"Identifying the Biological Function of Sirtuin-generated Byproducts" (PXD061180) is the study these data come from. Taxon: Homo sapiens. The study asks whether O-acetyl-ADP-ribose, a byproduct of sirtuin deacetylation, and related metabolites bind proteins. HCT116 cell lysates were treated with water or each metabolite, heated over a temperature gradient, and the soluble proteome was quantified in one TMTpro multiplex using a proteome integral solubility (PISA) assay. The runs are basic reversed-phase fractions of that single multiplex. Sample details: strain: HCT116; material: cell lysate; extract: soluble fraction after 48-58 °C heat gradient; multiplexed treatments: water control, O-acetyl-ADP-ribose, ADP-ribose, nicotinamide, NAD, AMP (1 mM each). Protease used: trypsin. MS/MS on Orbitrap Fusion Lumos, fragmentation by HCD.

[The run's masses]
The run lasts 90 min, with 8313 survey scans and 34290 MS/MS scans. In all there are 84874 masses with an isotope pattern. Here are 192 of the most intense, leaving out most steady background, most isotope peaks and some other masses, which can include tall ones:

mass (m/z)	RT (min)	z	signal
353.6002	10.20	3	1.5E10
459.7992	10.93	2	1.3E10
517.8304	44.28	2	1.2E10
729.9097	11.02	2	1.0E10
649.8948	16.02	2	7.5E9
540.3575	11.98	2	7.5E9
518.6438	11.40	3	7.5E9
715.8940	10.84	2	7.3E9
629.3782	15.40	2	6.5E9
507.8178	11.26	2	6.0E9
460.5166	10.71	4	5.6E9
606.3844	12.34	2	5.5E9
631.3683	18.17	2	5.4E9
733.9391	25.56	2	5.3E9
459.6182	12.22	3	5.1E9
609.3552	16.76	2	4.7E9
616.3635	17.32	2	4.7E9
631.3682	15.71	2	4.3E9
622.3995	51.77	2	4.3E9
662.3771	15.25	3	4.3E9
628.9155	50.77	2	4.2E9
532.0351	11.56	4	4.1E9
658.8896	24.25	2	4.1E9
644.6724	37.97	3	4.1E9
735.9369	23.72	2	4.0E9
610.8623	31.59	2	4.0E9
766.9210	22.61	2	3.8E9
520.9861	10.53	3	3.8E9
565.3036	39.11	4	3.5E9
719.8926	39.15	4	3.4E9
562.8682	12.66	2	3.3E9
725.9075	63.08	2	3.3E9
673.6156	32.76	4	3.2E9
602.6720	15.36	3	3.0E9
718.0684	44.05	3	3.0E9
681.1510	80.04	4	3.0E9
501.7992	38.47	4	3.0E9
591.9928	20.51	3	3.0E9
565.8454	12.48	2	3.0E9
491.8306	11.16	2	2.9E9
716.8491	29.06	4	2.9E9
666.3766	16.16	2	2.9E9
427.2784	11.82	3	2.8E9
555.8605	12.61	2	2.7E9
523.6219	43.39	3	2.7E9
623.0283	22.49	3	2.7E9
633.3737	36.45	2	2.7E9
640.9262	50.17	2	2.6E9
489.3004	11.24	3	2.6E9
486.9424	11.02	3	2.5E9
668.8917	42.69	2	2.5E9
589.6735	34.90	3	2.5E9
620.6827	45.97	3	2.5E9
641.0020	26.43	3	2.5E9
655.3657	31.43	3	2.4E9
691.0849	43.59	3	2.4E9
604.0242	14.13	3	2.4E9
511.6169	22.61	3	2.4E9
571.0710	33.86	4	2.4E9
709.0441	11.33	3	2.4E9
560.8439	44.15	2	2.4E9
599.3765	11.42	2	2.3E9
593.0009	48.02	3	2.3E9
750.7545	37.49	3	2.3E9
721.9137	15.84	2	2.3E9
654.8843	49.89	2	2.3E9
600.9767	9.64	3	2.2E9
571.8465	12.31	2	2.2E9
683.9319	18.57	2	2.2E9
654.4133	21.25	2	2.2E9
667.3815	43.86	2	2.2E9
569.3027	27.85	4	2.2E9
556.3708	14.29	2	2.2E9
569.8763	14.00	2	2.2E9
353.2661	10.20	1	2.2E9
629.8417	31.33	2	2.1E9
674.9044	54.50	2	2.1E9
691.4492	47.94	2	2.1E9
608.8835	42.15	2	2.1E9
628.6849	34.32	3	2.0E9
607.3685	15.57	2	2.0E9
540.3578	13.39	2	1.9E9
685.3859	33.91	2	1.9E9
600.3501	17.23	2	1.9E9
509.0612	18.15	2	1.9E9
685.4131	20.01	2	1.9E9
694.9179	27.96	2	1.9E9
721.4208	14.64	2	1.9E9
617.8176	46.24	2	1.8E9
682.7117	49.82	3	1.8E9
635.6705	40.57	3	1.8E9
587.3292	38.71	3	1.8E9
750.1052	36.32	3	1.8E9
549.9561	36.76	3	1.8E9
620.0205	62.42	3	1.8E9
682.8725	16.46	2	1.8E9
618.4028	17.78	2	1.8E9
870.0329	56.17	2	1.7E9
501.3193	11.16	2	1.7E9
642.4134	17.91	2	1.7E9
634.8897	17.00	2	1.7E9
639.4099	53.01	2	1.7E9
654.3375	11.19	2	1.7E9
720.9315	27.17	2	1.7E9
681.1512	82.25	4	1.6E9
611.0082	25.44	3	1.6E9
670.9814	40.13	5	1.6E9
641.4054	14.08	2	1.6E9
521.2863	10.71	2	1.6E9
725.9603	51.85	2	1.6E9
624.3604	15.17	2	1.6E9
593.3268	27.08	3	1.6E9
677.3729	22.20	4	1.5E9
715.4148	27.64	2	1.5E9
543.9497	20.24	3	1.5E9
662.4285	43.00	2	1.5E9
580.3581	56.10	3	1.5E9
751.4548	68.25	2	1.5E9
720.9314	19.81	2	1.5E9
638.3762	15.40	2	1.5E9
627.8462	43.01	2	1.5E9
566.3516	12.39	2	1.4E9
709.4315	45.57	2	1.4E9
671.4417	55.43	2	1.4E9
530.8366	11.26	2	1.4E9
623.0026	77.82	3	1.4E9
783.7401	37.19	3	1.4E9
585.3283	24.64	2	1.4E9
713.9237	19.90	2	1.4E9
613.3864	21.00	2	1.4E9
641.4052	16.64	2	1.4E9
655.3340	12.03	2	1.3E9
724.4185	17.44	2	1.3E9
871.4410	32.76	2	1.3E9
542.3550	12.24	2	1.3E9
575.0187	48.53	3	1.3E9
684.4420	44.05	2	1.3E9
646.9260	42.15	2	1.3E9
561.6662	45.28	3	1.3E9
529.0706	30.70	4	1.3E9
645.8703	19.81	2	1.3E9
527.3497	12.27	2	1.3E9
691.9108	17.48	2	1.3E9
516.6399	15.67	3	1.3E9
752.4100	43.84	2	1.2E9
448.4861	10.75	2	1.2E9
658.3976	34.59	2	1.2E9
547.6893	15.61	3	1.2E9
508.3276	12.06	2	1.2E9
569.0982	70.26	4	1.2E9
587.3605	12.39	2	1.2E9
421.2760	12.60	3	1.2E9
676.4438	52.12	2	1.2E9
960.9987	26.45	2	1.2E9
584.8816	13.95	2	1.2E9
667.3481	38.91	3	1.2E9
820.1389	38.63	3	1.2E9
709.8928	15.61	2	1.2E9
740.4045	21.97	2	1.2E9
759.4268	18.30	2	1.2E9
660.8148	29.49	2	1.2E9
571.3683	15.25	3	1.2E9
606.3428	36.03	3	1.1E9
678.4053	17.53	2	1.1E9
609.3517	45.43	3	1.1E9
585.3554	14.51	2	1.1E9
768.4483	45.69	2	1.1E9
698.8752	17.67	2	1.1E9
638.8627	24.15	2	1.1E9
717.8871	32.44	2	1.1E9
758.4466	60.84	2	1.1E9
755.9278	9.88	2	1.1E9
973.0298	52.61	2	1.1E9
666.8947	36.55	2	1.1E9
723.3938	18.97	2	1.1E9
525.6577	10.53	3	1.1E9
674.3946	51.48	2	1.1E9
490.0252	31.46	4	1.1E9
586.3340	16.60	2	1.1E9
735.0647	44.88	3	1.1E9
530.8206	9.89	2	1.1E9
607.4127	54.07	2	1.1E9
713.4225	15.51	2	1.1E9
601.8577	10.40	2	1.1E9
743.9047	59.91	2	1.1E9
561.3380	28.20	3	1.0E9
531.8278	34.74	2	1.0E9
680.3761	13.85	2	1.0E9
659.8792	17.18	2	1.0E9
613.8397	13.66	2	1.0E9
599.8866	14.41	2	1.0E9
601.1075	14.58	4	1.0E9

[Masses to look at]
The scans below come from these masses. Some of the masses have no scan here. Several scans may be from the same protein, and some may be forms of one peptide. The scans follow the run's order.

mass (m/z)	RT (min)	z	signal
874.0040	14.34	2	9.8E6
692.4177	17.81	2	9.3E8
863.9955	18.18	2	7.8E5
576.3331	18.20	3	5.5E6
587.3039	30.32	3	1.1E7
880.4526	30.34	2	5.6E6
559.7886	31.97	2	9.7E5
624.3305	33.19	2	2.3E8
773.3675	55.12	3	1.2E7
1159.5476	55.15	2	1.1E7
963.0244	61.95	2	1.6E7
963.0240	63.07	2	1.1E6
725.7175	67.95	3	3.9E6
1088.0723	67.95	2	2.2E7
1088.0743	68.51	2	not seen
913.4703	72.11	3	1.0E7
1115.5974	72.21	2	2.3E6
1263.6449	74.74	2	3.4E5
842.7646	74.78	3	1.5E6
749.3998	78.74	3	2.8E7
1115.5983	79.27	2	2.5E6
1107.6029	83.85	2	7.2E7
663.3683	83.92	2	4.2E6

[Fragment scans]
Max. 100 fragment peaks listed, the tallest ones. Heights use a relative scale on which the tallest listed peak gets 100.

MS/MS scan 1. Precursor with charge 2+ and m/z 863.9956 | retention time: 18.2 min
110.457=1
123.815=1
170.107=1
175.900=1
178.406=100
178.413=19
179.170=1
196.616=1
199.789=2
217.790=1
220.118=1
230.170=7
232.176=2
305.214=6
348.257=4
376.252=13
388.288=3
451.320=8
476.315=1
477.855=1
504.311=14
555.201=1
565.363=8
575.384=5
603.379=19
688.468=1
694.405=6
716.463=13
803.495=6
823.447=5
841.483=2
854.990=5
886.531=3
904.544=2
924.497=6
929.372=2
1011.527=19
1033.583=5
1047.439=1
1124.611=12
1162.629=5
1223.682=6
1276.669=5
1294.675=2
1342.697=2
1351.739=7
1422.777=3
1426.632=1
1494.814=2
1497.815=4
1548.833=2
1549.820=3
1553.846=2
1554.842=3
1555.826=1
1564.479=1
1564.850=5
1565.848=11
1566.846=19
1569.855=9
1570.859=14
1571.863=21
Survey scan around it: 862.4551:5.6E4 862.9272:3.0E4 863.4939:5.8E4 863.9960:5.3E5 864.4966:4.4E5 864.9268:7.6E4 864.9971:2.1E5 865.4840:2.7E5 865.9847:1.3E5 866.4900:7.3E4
Candidates, best first:
1. (tmtpro)-AQVISTEENK(tmtpro) - very high, 99%
Fragment ions: 305.214 is intact tag, 348.257 is a(1)+, 376.252 is b(1)+, 451.320 is y(1)+, 476.315 is a(2)+, 504.311 is b(2)+, 565.363 is y(2)+, 575.384 is a(3)+, 603.379 is b(3)+, 688.468 is a(4)+, 694.405 is y(3)+, 716.463 is b(4)+, 803.495 is b(5)+, 823.447 is y(4)+, 854.990 is prec-H2O++, 886.531 is b(6)-H2O+, 904.544 is b(6)+, 924.497 is y(5)+, 1011.527 is y(6)+, 1033.583 is b(7)+, 1124.611 is y(7)+, 1162.629 is b(8)+, 1223.682 is y(8)+, 1276.669 is b(9)+, 1351.739 is y(9)+

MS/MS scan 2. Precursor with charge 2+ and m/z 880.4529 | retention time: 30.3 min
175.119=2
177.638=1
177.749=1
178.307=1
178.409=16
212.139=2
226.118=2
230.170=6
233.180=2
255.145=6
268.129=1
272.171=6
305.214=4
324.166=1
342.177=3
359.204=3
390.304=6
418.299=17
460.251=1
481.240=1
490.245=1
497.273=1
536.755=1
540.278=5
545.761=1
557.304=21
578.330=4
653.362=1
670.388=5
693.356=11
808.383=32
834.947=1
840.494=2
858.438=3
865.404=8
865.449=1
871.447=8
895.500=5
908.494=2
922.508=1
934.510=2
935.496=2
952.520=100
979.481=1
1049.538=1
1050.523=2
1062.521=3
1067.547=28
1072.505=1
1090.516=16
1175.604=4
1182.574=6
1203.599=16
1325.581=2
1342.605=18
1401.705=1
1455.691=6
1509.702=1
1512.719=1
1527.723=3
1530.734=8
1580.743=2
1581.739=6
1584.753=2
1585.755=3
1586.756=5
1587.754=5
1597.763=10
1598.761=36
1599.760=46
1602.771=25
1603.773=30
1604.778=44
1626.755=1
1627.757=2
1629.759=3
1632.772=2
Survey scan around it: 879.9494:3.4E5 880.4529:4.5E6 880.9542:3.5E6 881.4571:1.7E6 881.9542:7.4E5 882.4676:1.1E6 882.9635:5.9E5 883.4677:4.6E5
Candidates, best first:
1. (tmtpro)-LC(cam)DDGPQLPTSPR - very high, 99%
Fragment ions: 175.119 is y(1)+, 226.118 is internal-PQ, 255.145 is y(2)-NH3+, 272.171 is y(2)+, 305.214 is intact tag, 342.177 is y(3)-NH3+, 359.204 is y(3)+, 390.304 is a(1)+, 418.299 is b(1)+, 460.251 is y(4)+, 540.278 is y(5)-NH3+, 557.304 is y(5)+, 578.330 is b(2)+, 653.362 is y(6)-NH3+, 670.388 is y(6)+, 693.356 is b(3)+, 808.383 is b(4)+, 865.404 is b(5)+, 871.447 is prec-H2O++, 895.500 is y(8)+, 934.510 is y(9)-H2O+, 935.496 is y(9)-NH3+, 952.520 is y(9)+, 1049.538 is y(10)-H2O+, 1050.523 is y(10)-NH3+, 1062.521 is a(7)+, 1067.547 is y(10)+, 1072.505 is b(7)-H2O+, 1090.516 is b(7)+, 1175.604 is a(8)+, 1182.574 is y(11)+, 1203.599 is b(8)+, 1325.581 is y(12)-NH3+, 1342.605 is y(12)+, 1401.705 is b(10)+

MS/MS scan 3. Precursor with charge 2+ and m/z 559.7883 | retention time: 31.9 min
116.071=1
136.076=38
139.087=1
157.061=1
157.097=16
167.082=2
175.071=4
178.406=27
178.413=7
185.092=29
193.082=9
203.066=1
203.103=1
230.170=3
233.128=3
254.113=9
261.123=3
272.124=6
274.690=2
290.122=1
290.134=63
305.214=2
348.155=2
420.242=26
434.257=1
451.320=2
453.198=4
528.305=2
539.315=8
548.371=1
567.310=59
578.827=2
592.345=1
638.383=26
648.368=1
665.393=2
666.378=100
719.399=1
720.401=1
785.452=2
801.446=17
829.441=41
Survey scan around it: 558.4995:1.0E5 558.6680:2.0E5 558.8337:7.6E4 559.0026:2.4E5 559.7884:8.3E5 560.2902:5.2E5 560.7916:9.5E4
Candidates, best first:
1. (tmtpro)-DFVYPSS - high, 95%
Fragment ions: 136.076 is imm Y, 157.097 is internal-PS-CO, 167.082 is internal-PS-H2O, 175.071 is y(2)-H2O+, 185.092 is internal-PS, 193.082 is y(2)+, 233.128 is internal-YP-CO, 261.123 is internal-YP, 272.124 is y(3)-H2O+, 290.134 is y(3)+, 305.214 is intact tag, 348.155 is internal-YPS, 420.242 is b(1)+, 453.198 is y(4)+, 539.315 is a(2)+, 567.310 is b(2)+, 638.383 is a(3)+, 648.368 is b(3)-H2O+, 666.378 is b(3)+, 801.446 is a(4)+, 829.441 is b(4)+

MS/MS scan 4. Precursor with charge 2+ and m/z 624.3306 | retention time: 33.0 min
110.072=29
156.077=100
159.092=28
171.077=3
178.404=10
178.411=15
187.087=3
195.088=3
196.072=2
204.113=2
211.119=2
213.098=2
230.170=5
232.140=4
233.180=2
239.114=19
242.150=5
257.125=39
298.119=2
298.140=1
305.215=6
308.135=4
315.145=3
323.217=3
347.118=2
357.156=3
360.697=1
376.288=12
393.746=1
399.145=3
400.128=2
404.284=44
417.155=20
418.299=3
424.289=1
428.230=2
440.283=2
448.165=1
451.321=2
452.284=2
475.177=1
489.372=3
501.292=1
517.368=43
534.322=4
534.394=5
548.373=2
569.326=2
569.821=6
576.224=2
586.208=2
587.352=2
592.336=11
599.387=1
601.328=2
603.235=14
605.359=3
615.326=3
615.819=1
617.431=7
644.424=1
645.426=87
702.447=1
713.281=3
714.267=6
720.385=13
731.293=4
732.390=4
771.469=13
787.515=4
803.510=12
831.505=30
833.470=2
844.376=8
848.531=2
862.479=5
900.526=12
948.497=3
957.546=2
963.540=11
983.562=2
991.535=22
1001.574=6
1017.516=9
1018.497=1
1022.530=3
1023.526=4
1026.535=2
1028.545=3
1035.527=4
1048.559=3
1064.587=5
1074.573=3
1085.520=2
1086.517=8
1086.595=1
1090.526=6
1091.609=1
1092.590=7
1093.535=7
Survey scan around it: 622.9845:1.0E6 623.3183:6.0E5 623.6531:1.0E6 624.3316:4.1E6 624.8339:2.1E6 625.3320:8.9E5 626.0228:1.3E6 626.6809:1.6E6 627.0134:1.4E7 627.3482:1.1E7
Candidates, best first:
1. (tmtpro)-VIQWC(cam)TH - very high, 99%
Fragment ions: 110.072 is imm H, 156.077 is y(1)+, 159.092 is imm W, 239.114 is y(2)-H2O+, 242.150 is internal-IQ, 257.125 is y(2)+, 305.215 is intact tag, 315.145 is internal-QW, 347.118 is internal-WC(cam), 376.288 is a(1)+, 399.145 is y(3)-H2O+, 404.284 is b(1)+, 417.155 is y(3)+, 428.230 is internal-IQW, 448.165 is internal-WC(cam)T, 475.177 is internal-QWC(cam), 489.372 is a(2)+, 517.368 is b(2)+, 576.224 is internal-QWC(cam)T, 603.235 is y(4)+, 615.326 is prec-H2O++, 615.819 is prec-NH3++, 617.431 is a(3)+, 645.426 is b(3)+, 713.281 is y(5)-H2O+, 714.267 is y(5)-NH3+, 731.293 is y(5)+, 803.510 is a(4)+, 831.505 is b(4)+, 844.376 is y(6)+, 963.540 is a(5)+, 991.535 is b(5)+, 1064.587 is a(6)+, 1074.573 is b(6)-H2O+, 1092.590 is b(6)+

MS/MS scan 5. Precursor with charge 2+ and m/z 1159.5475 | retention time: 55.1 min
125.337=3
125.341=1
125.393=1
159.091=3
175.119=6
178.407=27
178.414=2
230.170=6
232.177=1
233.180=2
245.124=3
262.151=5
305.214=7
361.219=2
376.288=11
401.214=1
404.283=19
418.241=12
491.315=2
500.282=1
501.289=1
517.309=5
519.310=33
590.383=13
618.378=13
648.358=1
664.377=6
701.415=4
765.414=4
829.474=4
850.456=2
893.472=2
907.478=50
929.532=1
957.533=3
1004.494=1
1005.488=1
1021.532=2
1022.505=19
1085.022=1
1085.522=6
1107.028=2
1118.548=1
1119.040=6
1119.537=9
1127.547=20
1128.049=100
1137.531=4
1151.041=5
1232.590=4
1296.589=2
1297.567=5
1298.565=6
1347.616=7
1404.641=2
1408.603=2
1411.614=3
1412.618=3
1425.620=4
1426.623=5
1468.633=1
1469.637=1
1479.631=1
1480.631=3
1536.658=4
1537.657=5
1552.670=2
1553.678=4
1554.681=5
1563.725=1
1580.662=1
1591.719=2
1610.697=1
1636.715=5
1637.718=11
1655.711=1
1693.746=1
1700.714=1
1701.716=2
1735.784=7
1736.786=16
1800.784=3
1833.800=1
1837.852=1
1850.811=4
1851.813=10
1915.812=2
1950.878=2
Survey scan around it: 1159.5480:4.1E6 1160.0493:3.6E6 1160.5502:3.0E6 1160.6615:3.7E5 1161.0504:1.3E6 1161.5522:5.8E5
Candidates, best first:
1. (tmtpro)-VDVM(ox)QQC(cam)DDGWFVGVSR - very high, 99%
Fragment ions: 159.091 is imm W, 175.119 is y(1)+, 245.124 is y(2)-NH3+, 262.151 is y(2)+, 305.214 is intact tag, 361.219 is y(3)+, 376.288 is a(1)+, 401.214 is y(4)-NH3+, 404.283 is b(1)+, 418.241 is y(4)+, 491.315 is a(2)+, 500.282 is y(5)-NH3+, 517.309 is y(5)+, 519.310 is b(2)+, 590.383 is a(3)+, 618.378 is b(3)+, 664.377 is y(6)+, 701.415 is b(4)-CH4SO+, 765.414 is b(4)+, 829.474 is b(5)-CH4SO+, 850.456 is y(7)+, 893.472 is b(5)+, 907.478 is y(8)+, 957.533 is b(6)-CH4SO+, 1021.532 is b(6)+, 1022.505 is y(9)+, 1127.547 is prec-CH4SO++, 1137.531 is y(10)+, 1151.041 is prec-NH3++, 1232.590 is b(8)-CH4SO+, 1296.589 is b(8)+, 1297.567 is y(11)+, 1298.565 is y(11)+ isotope, 1347.616 is b(9)-CH4SO+, 1404.641 is b(10)-CH4SO+, 1408.603 is y(12)-NH3+, 1411.614 is b(9)+, 1412.618 is b(9)+ isotope, 1425.620 is y(12)+, 1426.623 is y(12)+ isotope, 1468.633 is b(10)+, 1469.637 is b(10)+ isotope, 1536.658 is y(13)-NH3+, 1537.657 is y(13)-NH3+ isotope, 1553.678 is y(13)+, 1554.681 is y(13)+ isotope, 1636.715 is b(11)-H2O+, 1700.714 is y(14)+, 1701.716 is y(14)+ isotope, 1735.784 is y(15)-CH4SO+, 1850.811 is y(16)-CH4SO+

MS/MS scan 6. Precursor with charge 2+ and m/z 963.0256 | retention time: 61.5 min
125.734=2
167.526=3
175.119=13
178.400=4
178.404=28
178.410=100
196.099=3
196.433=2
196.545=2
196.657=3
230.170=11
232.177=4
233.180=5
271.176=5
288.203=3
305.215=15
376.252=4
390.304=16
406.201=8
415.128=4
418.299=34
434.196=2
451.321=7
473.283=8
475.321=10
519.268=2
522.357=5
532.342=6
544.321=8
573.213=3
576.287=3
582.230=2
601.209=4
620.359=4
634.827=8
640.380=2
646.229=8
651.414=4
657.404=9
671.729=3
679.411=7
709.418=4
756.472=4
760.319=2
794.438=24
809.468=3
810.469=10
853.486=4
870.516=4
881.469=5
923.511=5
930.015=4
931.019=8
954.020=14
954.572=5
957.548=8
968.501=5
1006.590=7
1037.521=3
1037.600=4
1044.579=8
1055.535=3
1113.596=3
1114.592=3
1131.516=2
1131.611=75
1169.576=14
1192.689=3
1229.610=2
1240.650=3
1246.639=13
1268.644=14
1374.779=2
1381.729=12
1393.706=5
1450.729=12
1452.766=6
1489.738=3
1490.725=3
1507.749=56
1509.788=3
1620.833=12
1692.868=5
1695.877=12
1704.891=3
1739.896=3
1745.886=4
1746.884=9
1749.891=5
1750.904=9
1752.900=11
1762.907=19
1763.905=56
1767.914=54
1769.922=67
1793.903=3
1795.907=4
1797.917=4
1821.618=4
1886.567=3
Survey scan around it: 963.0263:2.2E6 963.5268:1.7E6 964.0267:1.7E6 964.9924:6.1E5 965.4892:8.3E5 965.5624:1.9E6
Candidates, best first:
1. (tmtpro)-LGGFDSSSNVLAGQLR - very high, 99%
Fragment ions: 175.119 is y(1)+, 271.176 is y(2)-NH3+, 288.203 is y(2)+, 305.215 is intact tag, 390.304 is a(1)+, 418.299 is b(1)+, 473.283 is y(4)+, 475.321 is b(2)+, 532.342 is b(3)+, 544.321 is y(5)+, 640.380 is y(6)-NH3+, 651.414 is a(4)+, 657.404 is y(6)+, 679.411 is b(4)+, 756.472 is y(7)+, 794.438 is b(5)+, 853.486 is y(8)-NH3+, 870.516 is y(8)+, 881.469 is b(6)+, 954.020 is prec-H2O++, 957.548 is y(9)+, 968.501 is b(7)+, 1037.521 is b(8)-H2O+, 1044.579 is y(10)+, 1055.535 is b(8)+, 1113.596 is y(11)-H2O+, 1114.592 is y(11)-NH3+, 1131.611 is y(11)+, 1169.576 is b(9)+, 1229.610 is y(12)-NH3+, 1240.650 is a(10)+, 1246.639 is y(12)+, 1268.644 is b(10)+, 1381.729 is b(11)+, 1393.706 is y(13)+, 1450.729 is y(14)+, 1452.766 is b(12)+, 1489.738 is y(15)-H2O+, 1490.725 is y(15)-NH3+, 1507.749 is y(15)+, 1509.788 is b(13)+, 1620.833 is b(14)-NH3+

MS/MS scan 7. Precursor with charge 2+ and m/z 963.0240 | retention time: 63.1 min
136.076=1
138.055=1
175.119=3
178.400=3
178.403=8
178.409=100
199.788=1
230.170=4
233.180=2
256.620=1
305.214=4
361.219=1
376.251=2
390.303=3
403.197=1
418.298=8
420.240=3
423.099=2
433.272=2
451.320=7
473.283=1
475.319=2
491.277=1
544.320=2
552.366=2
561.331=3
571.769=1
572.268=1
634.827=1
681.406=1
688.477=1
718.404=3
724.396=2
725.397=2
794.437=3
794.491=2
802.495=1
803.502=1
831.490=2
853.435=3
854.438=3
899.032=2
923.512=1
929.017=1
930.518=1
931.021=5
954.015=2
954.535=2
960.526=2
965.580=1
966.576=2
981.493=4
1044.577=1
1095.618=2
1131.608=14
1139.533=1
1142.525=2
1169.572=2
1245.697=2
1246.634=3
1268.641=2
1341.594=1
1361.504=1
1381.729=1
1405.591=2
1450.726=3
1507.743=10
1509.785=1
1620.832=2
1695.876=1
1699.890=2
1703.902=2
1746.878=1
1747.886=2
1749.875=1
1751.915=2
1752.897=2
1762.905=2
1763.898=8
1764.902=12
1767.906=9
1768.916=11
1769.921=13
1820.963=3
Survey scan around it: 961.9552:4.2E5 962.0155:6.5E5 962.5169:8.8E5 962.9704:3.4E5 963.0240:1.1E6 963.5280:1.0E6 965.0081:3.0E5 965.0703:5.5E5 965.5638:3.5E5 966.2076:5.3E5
The same precursor as scan 6, but 2 min later. Shared peaks include scan 6's y(1)+, y(4)+, y(5)+, y(10)+, y(11)+, y(12)+, y(14)+ and y(15)+.
Candidates, best first:
1. (tmtpro)-LGGFDSSSNVLAGQLR - very high, 99%
Fragment ions: 175.119 is y(1)+, 305.214 is intact tag, 390.303 is a(1)+, 418.298 is b(1)+, 473.283 is y(4)+, 475.319 is b(2)+, 544.320 is y(5)+, 794.437 is b(5)+, 954.015 is prec-H2O++, 1044.577 is y(10)+, 1131.608 is y(11)+, 1169.572 is b(9)+, 1246.634 is y(12)+, 1268.641 is b(10)+, 1381.729 is b(11)+, 1450.726 is y(14)+, 1507.743 is y(15)+, 1509.785 is b(13)+

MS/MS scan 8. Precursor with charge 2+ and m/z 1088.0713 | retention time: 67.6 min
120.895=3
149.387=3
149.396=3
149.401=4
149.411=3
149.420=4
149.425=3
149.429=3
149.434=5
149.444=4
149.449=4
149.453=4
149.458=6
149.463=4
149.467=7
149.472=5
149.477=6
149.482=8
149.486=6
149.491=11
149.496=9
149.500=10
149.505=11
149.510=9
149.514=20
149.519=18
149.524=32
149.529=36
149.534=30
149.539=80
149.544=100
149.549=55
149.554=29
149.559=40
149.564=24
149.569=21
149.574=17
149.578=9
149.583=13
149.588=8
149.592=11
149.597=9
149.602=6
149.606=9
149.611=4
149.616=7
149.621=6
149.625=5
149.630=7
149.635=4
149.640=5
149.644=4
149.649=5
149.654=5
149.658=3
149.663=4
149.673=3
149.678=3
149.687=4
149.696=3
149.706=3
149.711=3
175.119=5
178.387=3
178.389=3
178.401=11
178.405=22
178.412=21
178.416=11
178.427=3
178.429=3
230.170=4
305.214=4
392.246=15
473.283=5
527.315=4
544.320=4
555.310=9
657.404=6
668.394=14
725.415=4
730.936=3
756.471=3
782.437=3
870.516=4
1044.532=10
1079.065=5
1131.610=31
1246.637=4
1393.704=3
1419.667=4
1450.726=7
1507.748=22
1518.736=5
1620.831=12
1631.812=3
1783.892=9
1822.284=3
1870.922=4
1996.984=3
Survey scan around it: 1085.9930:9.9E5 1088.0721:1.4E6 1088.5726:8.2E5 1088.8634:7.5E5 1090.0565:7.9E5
Relative to scan 6, the neutral mass is about 250.09 Da heavier. Recurring here: scan 6's y(6)+, y(7)+, y(8)+, y(11)+, y(12)+, y(13)+, y(14)+ and y(15)+. Shifted by that mass: scan 6's b(1)+ to 668.394 (b(3)+ here), b(2)+ to 725.415 (b(4)+ here), b(3)+ to 782.437 (b(5)+ here), b(5)+ to 1044.532 (b(7)+ here), b(9)+ to 1419.667 (b(11)+ here).
Candidates, best first:
1. (tmtpro)-SYLGGFDSSSNVLAGQLR - very high, 99%
Fragment ions: 175.119 is y(1)+, 305.214 is intact tag, 392.246 is b(1)+, 473.283 is y(4)+, 527.315 is a(2)+, 544.320 is y(5)+, 555.310 is b(2)+, 657.404 is y(6)+, 668.394 is b(3)+, 725.415 is b(4)+, 756.471 is y(7)+, 782.437 is b(5)+, 870.516 is y(8)+, 1044.532 is b(7)+, 1079.065 is prec-H2O++, 1131.610 is y(11)+, 1246.637 is y(12)+, 1393.704 is y(13)+, 1419.667 is b(11)+, 1450.726 is y(14)+, 1507.748 is y(15)+, 1518.736 is b(12)+, 1620.831 is y(16)+, 1631.812 is b(13)+, 1783.892 is y(17)+, 1870.922 is b(16)-NH3+

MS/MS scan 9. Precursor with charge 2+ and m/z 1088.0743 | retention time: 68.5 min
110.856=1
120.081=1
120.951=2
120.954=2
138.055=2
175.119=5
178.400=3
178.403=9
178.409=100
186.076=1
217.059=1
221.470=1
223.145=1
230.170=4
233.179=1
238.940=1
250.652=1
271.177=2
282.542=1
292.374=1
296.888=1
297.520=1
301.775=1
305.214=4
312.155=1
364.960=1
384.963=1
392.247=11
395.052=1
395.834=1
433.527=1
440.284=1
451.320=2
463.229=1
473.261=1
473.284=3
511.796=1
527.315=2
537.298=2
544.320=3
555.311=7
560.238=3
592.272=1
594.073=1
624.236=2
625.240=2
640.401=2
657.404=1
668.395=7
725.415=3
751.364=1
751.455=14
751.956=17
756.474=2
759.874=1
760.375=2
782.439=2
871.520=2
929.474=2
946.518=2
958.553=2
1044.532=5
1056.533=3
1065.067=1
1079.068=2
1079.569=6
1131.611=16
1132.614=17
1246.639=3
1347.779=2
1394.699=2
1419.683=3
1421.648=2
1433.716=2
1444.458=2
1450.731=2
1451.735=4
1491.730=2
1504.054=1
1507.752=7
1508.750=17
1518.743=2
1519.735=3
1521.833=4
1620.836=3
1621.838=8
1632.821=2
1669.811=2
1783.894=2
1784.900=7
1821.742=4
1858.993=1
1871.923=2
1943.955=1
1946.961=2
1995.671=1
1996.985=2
The same precursor as scan 8. The peaks in common include scan 8's y(6)+, y(7)+, y(11)+, y(12)+, y(14)+, y(15)+, y(16)+ and y(17)+.
Candidates, best first:
1. (tmtpro)-SYLGGFDSSSNVLAGQLR - very high, 99%
Fragment ions: 120.081 is imm F, 175.119 is y(1)+, 271.177 is y(2)-NH3+, 305.214 is intact tag, 392.247 is b(1)+, 473.284 is y(4)+, 527.315 is a(2)+, 537.298 is b(2)-H2O+, 544.320 is y(5)+, 555.311 is b(2)+, 640.401 is a(3)+, 657.404 is y(6)+, 668.395 is b(3)+, 725.415 is b(4)+, 756.474 is y(7)+, 782.439 is b(5)+, 1044.532 is b(7)+, 1079.068 is prec-H2O++, 1079.569 is prec-NH3++, 1131.611 is y(11)+, 1132.614 is y(11)+ isotope, 1246.639 is y(12)+, 1419.683 is b(11)+, 1450.731 is y(14)+, 1507.752 is y(15)+, 1518.743 is b(12)+, 1519.735 is b(12)+ isotope, 1620.836 is y(16)+, 1783.894 is y(17)+

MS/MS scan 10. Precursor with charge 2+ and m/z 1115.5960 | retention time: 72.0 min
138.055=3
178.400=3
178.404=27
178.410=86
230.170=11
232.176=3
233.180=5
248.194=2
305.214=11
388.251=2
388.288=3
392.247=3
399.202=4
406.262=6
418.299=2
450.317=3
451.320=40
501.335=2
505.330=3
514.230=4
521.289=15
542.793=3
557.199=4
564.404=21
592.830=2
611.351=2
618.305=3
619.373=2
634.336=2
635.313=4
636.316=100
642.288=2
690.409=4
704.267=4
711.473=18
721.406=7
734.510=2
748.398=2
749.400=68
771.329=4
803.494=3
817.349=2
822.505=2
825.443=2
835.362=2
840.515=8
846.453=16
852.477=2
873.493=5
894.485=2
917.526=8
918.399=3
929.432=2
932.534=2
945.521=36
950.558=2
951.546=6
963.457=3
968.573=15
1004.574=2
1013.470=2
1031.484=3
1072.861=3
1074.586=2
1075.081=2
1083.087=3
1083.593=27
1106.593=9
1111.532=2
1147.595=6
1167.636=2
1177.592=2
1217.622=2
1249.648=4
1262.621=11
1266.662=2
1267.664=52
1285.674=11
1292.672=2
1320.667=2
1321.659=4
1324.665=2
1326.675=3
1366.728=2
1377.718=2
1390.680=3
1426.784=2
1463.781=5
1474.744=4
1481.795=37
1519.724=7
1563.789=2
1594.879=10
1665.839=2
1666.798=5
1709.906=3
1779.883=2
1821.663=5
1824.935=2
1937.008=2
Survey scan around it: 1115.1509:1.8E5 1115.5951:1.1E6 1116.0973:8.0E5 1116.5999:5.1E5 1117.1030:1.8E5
Candidates, best first:
1. (tmtpro)-TDDIPVW(ox)DQEFLK(tmtpro) - high, 90%
Fragment ions: 305.214 is intact tag, 399.202 is internal-PVW(ox), 406.262 is b(1)+, 451.320 is y(1)+, 514.230 is internal-PVW(ox)D, 521.289 is b(2)+, 564.404 is y(2)+, 618.305 is b(3)-H2O+, 634.336 is y(7)-H2O++, 636.316 is b(3)+, 642.288 is internal-PVW(ox)DQ, 711.473 is y(3)+, 721.406 is a(4)+, 749.400 is b(4)+, 771.329 is internal-PVW(ox)DQE, 822.505 is y(4)-H2O+, 840.515 is y(4)+, 846.453 is b(5)+, 917.526 is a(6)+, 945.521 is b(6)+, 950.558 is y(5)-H2O+, 951.546 is y(5)-NH3+, 968.573 is y(5)+, 1083.593 is y(6)+, 1106.593 is prec-H2O++, 1147.595 is b(7)+, 1262.621 is b(8)+, 1267.664 is y(7)-H2O+, 1285.674 is y(7)+, 1366.728 is y(8)-H2O+, 1390.680 is b(9)+, 1463.781 is y(9)-H2O+, 1481.795 is y(9)+, 1519.724 is b(10)+, 1594.879 is y(10)+, 1666.798 is b(11)+, 1709.906 is y(11)+, 1779.883 is b(12)+, 1824.935 is y(12)+

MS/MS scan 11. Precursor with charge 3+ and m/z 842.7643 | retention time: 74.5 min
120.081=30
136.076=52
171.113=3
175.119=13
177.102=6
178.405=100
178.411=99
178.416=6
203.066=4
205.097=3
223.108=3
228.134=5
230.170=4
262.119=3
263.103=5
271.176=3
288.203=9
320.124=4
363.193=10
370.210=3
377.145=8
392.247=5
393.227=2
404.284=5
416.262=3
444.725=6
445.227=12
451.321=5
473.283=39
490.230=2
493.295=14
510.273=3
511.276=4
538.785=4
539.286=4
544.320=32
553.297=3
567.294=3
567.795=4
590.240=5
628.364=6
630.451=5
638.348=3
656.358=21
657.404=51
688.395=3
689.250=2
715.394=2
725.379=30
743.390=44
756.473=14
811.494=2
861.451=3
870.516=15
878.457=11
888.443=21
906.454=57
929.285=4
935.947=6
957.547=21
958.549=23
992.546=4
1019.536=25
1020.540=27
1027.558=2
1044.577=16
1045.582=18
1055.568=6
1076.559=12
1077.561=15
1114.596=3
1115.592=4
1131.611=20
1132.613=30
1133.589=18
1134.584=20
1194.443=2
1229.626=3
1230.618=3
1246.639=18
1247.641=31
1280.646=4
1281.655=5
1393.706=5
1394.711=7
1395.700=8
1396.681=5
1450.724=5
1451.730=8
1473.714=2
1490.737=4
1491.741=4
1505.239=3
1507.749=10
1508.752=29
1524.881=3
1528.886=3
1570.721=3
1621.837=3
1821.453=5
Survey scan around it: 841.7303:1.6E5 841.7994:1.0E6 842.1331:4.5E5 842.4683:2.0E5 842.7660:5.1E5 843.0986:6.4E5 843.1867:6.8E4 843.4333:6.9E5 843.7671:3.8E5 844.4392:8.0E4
Relative to scan 9, the neutral mass is about 351.14 Da heavier. The peaks in common include that scan's y(4)+, y(5)+, y(6)+, y(7)+, y(11)+, y(12)+, y(14)+ and y(15)+. Shifted by that mass: that scan's b(2)+ to 906.454 (b(5)+ here), b(3)+ to 1019.536 (b(6)+ here), b(4)+ to 1076.559 (b(7)+ here), b(5)+ to 1133.589 (b(8)+ here).
Candidates, best first:
1. (tmtpro)-STYSYLGGFDSSSNVLAGQLR - very high, 99%
Fragment ions: 120.081 is imm F, 136.076 is imm Y, 171.113 is internal-LG, 175.119 is y(1)+, 177.102 is internal-GF-CO, 203.066 is internal-DS, 205.097 is internal-GF, 228.134 is internal-LGG, 262.119 is internal-GGF, 263.103 is internal-FD, 271.176 is y(2)-NH3+, 288.203 is y(2)+, 320.124 is internal-GFD, 370.210 is internal-LAGQ, 377.145 is internal-GGFD, 392.247 is b(1)+, 416.262 is y(3)+, 473.283 is y(4)+, 493.295 is b(2)+, 544.320 is y(5)+, 628.364 is a(3)+, 638.348 is b(3)-H2O+, 656.358 is b(3)+, 657.404 is y(6)+, 715.394 is a(4)+, 725.379 is b(4)-H2O+, 743.390 is b(4)+, 756.473 is y(7)+, 870.516 is y(8)+, 878.457 is a(5)+, 888.443 is b(5)-H2O+, 906.454 is b(5)+, 957.547 is y(9)+, 958.549 is y(9)+ isotope, 1019.536 is b(6)+, 1020.540 is b(6)+ isotope, 1027.558 is y(10)-NH3+, 1044.577 is y(10)+, 1045.582 is y(10)+ isotope, 1076.559 is b(7)+, 1077.561 is b(7)+ isotope, 1131.611 is y(11)+, 1133.589 is b(8)+, 1134.584 is b(8)+ isotope, 1246.639 is y(12)+, 1280.646 is b(9)+, 1281.655 is b(9)+ isotope, 1393.706 is y(13)+, 1394.711 is y(13)+ isotope, 1450.724 is y(14)+, 1451.730 is y(14)+ isotope, 1507.749 is y(15)+

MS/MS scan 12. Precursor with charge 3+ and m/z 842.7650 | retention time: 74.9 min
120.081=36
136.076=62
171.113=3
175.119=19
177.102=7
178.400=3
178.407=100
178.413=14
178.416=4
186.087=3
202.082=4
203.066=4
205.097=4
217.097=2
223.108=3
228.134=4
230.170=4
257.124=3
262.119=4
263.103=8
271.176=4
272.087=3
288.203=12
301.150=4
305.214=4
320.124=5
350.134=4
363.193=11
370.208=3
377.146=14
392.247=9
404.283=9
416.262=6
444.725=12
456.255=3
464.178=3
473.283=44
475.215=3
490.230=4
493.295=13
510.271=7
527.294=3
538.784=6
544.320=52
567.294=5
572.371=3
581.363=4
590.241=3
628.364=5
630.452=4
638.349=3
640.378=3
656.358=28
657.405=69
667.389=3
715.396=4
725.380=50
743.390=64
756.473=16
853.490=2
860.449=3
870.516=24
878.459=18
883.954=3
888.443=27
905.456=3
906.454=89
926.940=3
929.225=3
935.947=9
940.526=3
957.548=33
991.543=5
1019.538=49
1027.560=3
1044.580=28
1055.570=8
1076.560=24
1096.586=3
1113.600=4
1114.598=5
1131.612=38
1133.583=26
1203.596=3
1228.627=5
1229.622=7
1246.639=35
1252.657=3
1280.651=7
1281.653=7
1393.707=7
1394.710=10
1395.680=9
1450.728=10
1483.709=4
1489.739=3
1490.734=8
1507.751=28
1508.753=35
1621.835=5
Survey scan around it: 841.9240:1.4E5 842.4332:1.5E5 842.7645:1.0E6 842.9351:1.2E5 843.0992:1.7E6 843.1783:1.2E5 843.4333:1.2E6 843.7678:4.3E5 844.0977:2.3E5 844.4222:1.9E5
Same precursor as scan 11 and at about the same time. Shared peaks include scan 11's y(8)+, y(9)+, y(10)+, y(11)+, y(12)+, y(13)+, y(14)+ and y(15)+.
Candidates, best first:
1. (tmtpro)-STYSYLGGFDSSSNVLAGQLR - very high, 99%
Fragment ions: 120.081 is imm F, 136.076 is imm Y, 171.113 is internal-LG, 175.119 is y(1)+, 177.102 is internal-GF-CO, 186.087 is internal-GQ, 202.082 is internal-SN, 203.066 is internal-DS, 205.097 is internal-GF, 228.134 is internal-LGG, 257.124 is internal-AGQ, 262.119 is internal-GGF, 263.103 is internal-FD, 271.176 is y(2)-NH3+, 288.203 is y(2)+, 301.150 is internal-SNV, 305.214 is intact tag, 320.124 is internal-GFD, 350.134 is internal-FDS, 370.208 is internal-LAGQ, 377.146 is internal-GGFD, 392.247 is b(1)+, 416.262 is y(3)+, 456.255 is y(4)-NH3+, 473.283 is y(4)+, 493.295 is b(2)+, 527.294 is y(5)-NH3+, 544.320 is y(5)+, 628.364 is a(3)+, 638.349 is b(3)-H2O+, 640.378 is y(6)-NH3+, 656.358 is b(3)+, 657.405 is y(6)+, 715.396 is a(4)+, 725.380 is b(4)-H2O+, 743.390 is b(4)+, 756.473 is y(7)+, 853.490 is y(8)-NH3+, 870.516 is y(8)+, 878.459 is a(5)+, 888.443 is b(5)-H2O+, 906.454 is b(5)+, 940.526 is y(9)-NH3+, 957.548 is y(9)+, 991.543 is a(6)+, 1019.538 is b(6)+, 1027.560 is y(10)-NH3+, 1044.580 is y(10)+, 1076.560 is b(7)+, 1113.600 is y(11)-H2O+, 1114.598 is y(11)-H2O+ isotope, 1131.612 is y(11)+, 1133.583 is b(8)+, 1228.627 is y(12)-H2O+, 1229.622 is y(12)-NH3+, 1246.639 is y(12)+, 1252.657 is a(9)+, 1280.651 is b(9)+, 1281.653 is b(9)+ isotope, 1393.707 is y(13)+, 1394.710 is y(13)+ isotope, 1395.680 is b(10)+, 1450.728 is y(14)+, 1489.739 is y(15)-H2O+, 1490.734 is y(15)-NH3+, 1507.751 is y(15)+, 1508.753 is y(15)+ isotope

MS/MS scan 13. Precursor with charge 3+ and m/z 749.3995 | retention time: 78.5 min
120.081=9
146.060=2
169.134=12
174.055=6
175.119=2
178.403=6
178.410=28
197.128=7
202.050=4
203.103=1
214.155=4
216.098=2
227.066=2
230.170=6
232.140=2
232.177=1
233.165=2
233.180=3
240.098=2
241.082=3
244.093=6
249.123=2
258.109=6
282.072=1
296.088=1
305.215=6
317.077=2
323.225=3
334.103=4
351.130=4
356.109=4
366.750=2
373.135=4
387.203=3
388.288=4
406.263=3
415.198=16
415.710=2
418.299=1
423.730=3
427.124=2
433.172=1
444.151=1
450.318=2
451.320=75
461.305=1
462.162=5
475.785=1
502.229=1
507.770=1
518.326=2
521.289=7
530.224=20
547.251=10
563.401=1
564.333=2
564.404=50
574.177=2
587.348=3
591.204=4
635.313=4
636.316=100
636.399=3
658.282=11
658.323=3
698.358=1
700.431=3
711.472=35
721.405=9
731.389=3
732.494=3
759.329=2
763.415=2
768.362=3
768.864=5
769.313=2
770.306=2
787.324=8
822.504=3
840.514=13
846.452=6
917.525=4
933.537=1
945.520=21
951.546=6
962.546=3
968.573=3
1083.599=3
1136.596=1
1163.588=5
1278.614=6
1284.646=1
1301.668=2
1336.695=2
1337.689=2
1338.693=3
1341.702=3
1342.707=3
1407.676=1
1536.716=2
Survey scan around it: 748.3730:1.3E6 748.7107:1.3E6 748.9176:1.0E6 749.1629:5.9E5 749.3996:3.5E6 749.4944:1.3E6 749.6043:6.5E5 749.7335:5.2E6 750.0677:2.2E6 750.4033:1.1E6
Compared with scan 10, the neutral mass is about 16.00 Da heavier. The peaks in common include that scan's b(5)+, b(6)+, y(1)+, y(2)+, y(3)+, y(4)+, y(5)+ and y(6)+. Moved by the same mass: scan 10's b(7)+ to 1163.588, b(8)+ to 1278.614, y(7)+ to 1301.668.
Candidates, best first:
1. (tmtpro)-TDDIPVW(diox)DQEFLK(tmtpro) - high, 90%
Fragment ions: 120.081 is imm F, 169.134 is internal-PV-CO, 197.128 is internal-PV, 216.098 is internal-DQ-CO, 240.098 is internal-QE-H2O, 244.093 is internal-DQ, 258.109 is internal-QE, 305.215 is intact tag, 334.103 is internal-W(diox)D, 373.135 is internal-DQE, 406.263 is b(1)+, 415.198 is internal-PVW(diox), 433.172 is internal-VW(diox)D, 451.320 is y(1)+, 462.162 is internal-W(diox)DQ, 475.785 is y(5)-H2O++, 521.289 is b(2)+, 530.224 is internal-PVW(diox)D, 564.404 is y(2)+, 591.204 is internal-W(diox)DQE, 636.316 is b(3)+, 658.282 is internal-PVW(diox)DQ, 711.472 is y(3)+, 731.389 is b(4)-H2O+, 787.324 is internal-PVW(diox)DQE, 822.504 is y(4)-H2O+, 840.514 is y(4)+, 846.452 is b(5)+, 917.525 is a(6)+, 945.520 is b(6)+, 951.546 is y(5)-NH3+, 968.573 is y(5)+, 1083.599 is y(6)+, 1163.588 is b(7)+, 1278.614 is b(8)+, 1284.646 is y(7)-NH3+, 1301.668 is y(7)+

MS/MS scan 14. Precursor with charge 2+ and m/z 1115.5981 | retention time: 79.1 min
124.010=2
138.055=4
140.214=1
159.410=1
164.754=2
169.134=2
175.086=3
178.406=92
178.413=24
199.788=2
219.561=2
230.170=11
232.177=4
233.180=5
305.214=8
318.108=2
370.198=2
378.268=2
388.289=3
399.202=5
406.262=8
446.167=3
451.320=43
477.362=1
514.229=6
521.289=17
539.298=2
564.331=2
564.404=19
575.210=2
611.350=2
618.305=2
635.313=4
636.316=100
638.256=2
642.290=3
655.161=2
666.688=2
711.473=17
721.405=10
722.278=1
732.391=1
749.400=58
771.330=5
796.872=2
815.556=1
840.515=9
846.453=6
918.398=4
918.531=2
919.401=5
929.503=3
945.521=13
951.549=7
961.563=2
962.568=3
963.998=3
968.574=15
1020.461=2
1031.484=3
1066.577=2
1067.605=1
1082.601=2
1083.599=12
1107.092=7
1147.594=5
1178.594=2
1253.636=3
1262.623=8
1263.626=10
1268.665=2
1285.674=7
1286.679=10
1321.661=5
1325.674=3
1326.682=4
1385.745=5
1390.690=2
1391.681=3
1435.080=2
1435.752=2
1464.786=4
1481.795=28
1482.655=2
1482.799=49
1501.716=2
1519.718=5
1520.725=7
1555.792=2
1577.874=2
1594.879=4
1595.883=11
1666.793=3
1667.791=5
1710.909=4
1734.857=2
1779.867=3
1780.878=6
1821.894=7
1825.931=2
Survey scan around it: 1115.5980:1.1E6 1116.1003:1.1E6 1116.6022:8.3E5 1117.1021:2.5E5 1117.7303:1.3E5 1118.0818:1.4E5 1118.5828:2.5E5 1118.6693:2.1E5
Same precursor as scan 10, but 7 min later. Shared peaks include scan 10's y(2)+, y(3)+, y(4)+, y(5)+, y(6)+, y(7)+, y(9)+ and y(10)+.
Candidates, best first:
1. (tmtpro)-TDDIPVW(ox)DQEFLK(tmtpro) - high, 90%
Fragment ions: 305.214 is intact tag, 318.108 is internal-W(ox)D, 378.268 is a(1)+, 399.202 is internal-PVW(ox), 406.262 is b(1)+, 446.167 is internal-W(ox)DQ, 451.320 is y(1)+, 514.229 is internal-PVW(ox)D, 521.289 is b(2)+, 564.404 is y(2)+, 575.210 is internal-W(ox)DQE, 618.305 is b(3)-H2O+, 636.316 is b(3)+, 642.290 is internal-PVW(ox)DQ, 711.473 is y(3)+, 721.405 is a(4)+, 732.391 is y(9)-H2O++, 749.400 is b(4)+, 771.330 is internal-PVW(ox)DQE, 840.515 is y(4)+, 846.453 is b(5)+, 945.521 is b(6)+, 951.549 is y(5)-NH3+, 968.574 is y(5)+, 1066.577 is y(6)-NH3+, 1083.599 is y(6)+, 1107.092 is prec-NH3++, 1147.594 is b(7)+, 1262.623 is b(8)+, 1263.626 is b(8)+ isotope, 1285.674 is y(7)+, 1286.679 is y(7)+ isotope, 1390.690 is b(9)+, 1481.795 is y(9)+, 1482.799 is y(9)+ isotope, 1501.716 is b(10)-H2O+, 1519.718 is b(10)+, 1520.725 is b(10)+ isotope, 1594.879 is y(10)+, 1666.793 is b(11)+, 1667.791 is b(11)+ isotope, 1779.867 is b(12)+

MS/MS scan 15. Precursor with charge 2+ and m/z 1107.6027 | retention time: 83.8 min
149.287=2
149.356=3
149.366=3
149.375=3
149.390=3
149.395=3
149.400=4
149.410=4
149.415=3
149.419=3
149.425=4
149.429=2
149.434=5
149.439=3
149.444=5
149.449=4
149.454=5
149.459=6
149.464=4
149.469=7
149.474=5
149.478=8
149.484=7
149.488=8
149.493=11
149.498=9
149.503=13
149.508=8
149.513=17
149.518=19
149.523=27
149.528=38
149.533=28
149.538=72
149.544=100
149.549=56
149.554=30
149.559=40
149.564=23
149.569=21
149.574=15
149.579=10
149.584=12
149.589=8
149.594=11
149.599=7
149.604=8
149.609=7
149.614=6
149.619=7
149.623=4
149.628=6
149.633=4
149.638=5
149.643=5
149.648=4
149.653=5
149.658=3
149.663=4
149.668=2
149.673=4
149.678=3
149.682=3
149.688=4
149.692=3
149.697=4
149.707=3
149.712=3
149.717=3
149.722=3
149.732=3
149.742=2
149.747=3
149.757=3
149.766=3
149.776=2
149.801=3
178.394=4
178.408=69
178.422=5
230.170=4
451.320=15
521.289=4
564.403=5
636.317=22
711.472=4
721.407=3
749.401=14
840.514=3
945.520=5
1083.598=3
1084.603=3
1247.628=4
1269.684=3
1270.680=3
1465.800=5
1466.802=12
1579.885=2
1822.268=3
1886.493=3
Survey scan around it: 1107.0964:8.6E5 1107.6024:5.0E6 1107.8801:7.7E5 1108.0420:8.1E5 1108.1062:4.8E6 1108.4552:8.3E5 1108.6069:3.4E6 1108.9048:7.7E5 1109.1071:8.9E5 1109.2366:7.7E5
Compared with scan 10, the neutral mass is about 15.99 Da lighter. The peaks in common include that scan's b(3)+, b(4)+, b(6)+, y(1)+, y(2)+, y(3)+, y(4)+ and y(6)+. Shifted by that mass: that scan's y(7)+ to 1269.684, y(9)+ to 1465.800.
Candidates, best first:
1. (tmtpro)-TDDIPVWDQEFLK(tmtpro) - high, 90%
Fragment ions: 451.320 is y(1)+, 521.289 is b(2)+, 564.403 is y(2)+, 636.317 is b(3)+, 711.472 is y(3)+, 721.407 is a(4)+, 749.401 is b(4)+, 840.514 is y(4)+, 945.520 is b(6)+, 1083.598 is y(6)+, 1084.603 is y(6)+ isotope, 1269.684 is y(7)+, 1270.680 is y(7)+ isotope, 1465.800 is y(9)+

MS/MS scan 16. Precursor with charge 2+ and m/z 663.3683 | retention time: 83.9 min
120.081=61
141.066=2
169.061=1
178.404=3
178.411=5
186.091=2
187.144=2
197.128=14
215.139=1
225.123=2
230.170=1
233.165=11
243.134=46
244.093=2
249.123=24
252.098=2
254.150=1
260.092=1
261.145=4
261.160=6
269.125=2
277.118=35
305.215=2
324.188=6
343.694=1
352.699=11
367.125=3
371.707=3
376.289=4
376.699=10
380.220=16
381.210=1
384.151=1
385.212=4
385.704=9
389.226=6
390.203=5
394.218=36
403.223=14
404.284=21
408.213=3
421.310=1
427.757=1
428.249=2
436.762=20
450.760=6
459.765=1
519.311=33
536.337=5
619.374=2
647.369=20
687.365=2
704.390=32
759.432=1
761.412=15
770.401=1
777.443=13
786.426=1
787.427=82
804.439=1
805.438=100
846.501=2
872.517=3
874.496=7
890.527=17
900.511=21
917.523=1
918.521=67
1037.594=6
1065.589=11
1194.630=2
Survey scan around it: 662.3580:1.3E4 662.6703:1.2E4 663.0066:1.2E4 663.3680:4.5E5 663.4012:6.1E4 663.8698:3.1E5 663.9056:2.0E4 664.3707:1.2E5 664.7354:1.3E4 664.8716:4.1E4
Candidates, best first:
1. (tmtpro)-VDQGTLFEL - very high, 99%
Fragment ions: 120.081 is imm F, 187.144 is internal-TL-CO, 197.128 is internal-TL-H2O, 215.139 is internal-TL, 233.165 is internal-LF-CO, 243.134 is y(2)-H2O+, 244.093 is internal-DQ, 249.123 is internal-FE-CO, 261.145 is y(2)+, 261.160 is internal-LF, 277.118 is internal-FE, 305.215 is intact tag, 376.289 is a(1)+, 390.203 is y(3)-H2O+, 404.284 is b(1)+, 408.213 is y(3)+, 519.311 is b(2)+, 619.374 is a(3)+, 647.369 is b(3)+, 687.365 is b(4)-NH3+, 704.390 is b(4)+, 777.443 is a(5)+, 787.427 is b(5)-H2O+, 805.438 is b(5)+, 890.527 is a(6)+, 900.511 is b(6)-H2O+, 918.521 is b(6)+, 1037.594 is a(7)+, 1065.589 is b(7)+, 1194.630 is b(8)+

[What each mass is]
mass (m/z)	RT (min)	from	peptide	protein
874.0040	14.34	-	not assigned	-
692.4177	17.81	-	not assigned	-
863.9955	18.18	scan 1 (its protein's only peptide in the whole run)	(tmtpro)-AQVISTEENK(tmtpro)	TDRD7 (rests on one peptide)
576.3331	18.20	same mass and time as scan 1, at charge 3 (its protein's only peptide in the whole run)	(tmtpro)-AQVISTEENK(tmtpro)	TDRD7 (rests on one peptide)
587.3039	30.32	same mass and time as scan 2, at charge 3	(tmtpro)-LC(cam)DDGPQLPTSPR	SORBS3
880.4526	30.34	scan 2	(tmtpro)-LC(cam)DDGPQLPTSPR	SORBS3
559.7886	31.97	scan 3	(tmtpro)-DFVYPSS	SORBS3
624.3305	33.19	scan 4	(tmtpro)-VIQWC(cam)TH	SKP1
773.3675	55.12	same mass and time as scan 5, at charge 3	(tmtpro)-VDVM(ox)QQC(cam)DDGWFVGVSR	SORBS3
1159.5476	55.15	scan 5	(tmtpro)-VDVM(ox)QQC(cam)DDGWFVGVSR	SORBS3
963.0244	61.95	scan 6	(tmtpro)-LGGFDSSSNVLAGQLR	NAPRT
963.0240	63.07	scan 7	(tmtpro)-LGGFDSSSNVLAGQLR	NAPRT
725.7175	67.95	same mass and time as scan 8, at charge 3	(tmtpro)-SYLGGFDSSSNVLAGQLR	NAPRT
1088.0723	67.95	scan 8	(tmtpro)-SYLGGFDSSSNVLAGQLR	NAPRT
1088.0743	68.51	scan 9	(tmtpro)-SYLGGFDSSSNVLAGQLR	NAPRT
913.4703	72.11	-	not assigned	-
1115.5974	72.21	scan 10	(tmtpro)-TDDIPVW(ox)DQEFLK(tmtpro)	SKP1
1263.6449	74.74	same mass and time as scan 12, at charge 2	(tmtpro)-STYSYLGGFDSSSNVLAGQLR	NAPRT
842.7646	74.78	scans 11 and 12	(tmtpro)-STYSYLGGFDSSSNVLAGQLR	NAPRT
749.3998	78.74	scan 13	(tmtpro)-TDDIPVW(diox)DQEFLK(tmtpro)	SKP1
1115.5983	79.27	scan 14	(tmtpro)-TDDIPVW(ox)DQEFLK(tmtpro)	SKP1
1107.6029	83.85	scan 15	(tmtpro)-TDDIPVWDQEFLK(tmtpro)	SKP1
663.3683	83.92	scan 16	(tmtpro)-VDQGTLFEL	SKP1

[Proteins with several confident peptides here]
- Scans 2, 3 and 5: 3 peptides of Vinexin (SORBS3, O60504). These scans cover residues 355-361, 520-532 and 639-655 of its 671 residues.
- Scans 4, 10, 13, 14, 15 and 16: 3 peptides of S-phase kinase-associated protein 1 (SKP1, P63208). These scans cover residues 58-64 and 82-103 of its 163 residues.
- Scans 6, 7, 8, 9, 11 and 12: 3 peptides of Nicotinate phosphoribosyltransferase (NAPRT, Q6XQN6). These scans cover residues 183-203 of its 538 residues.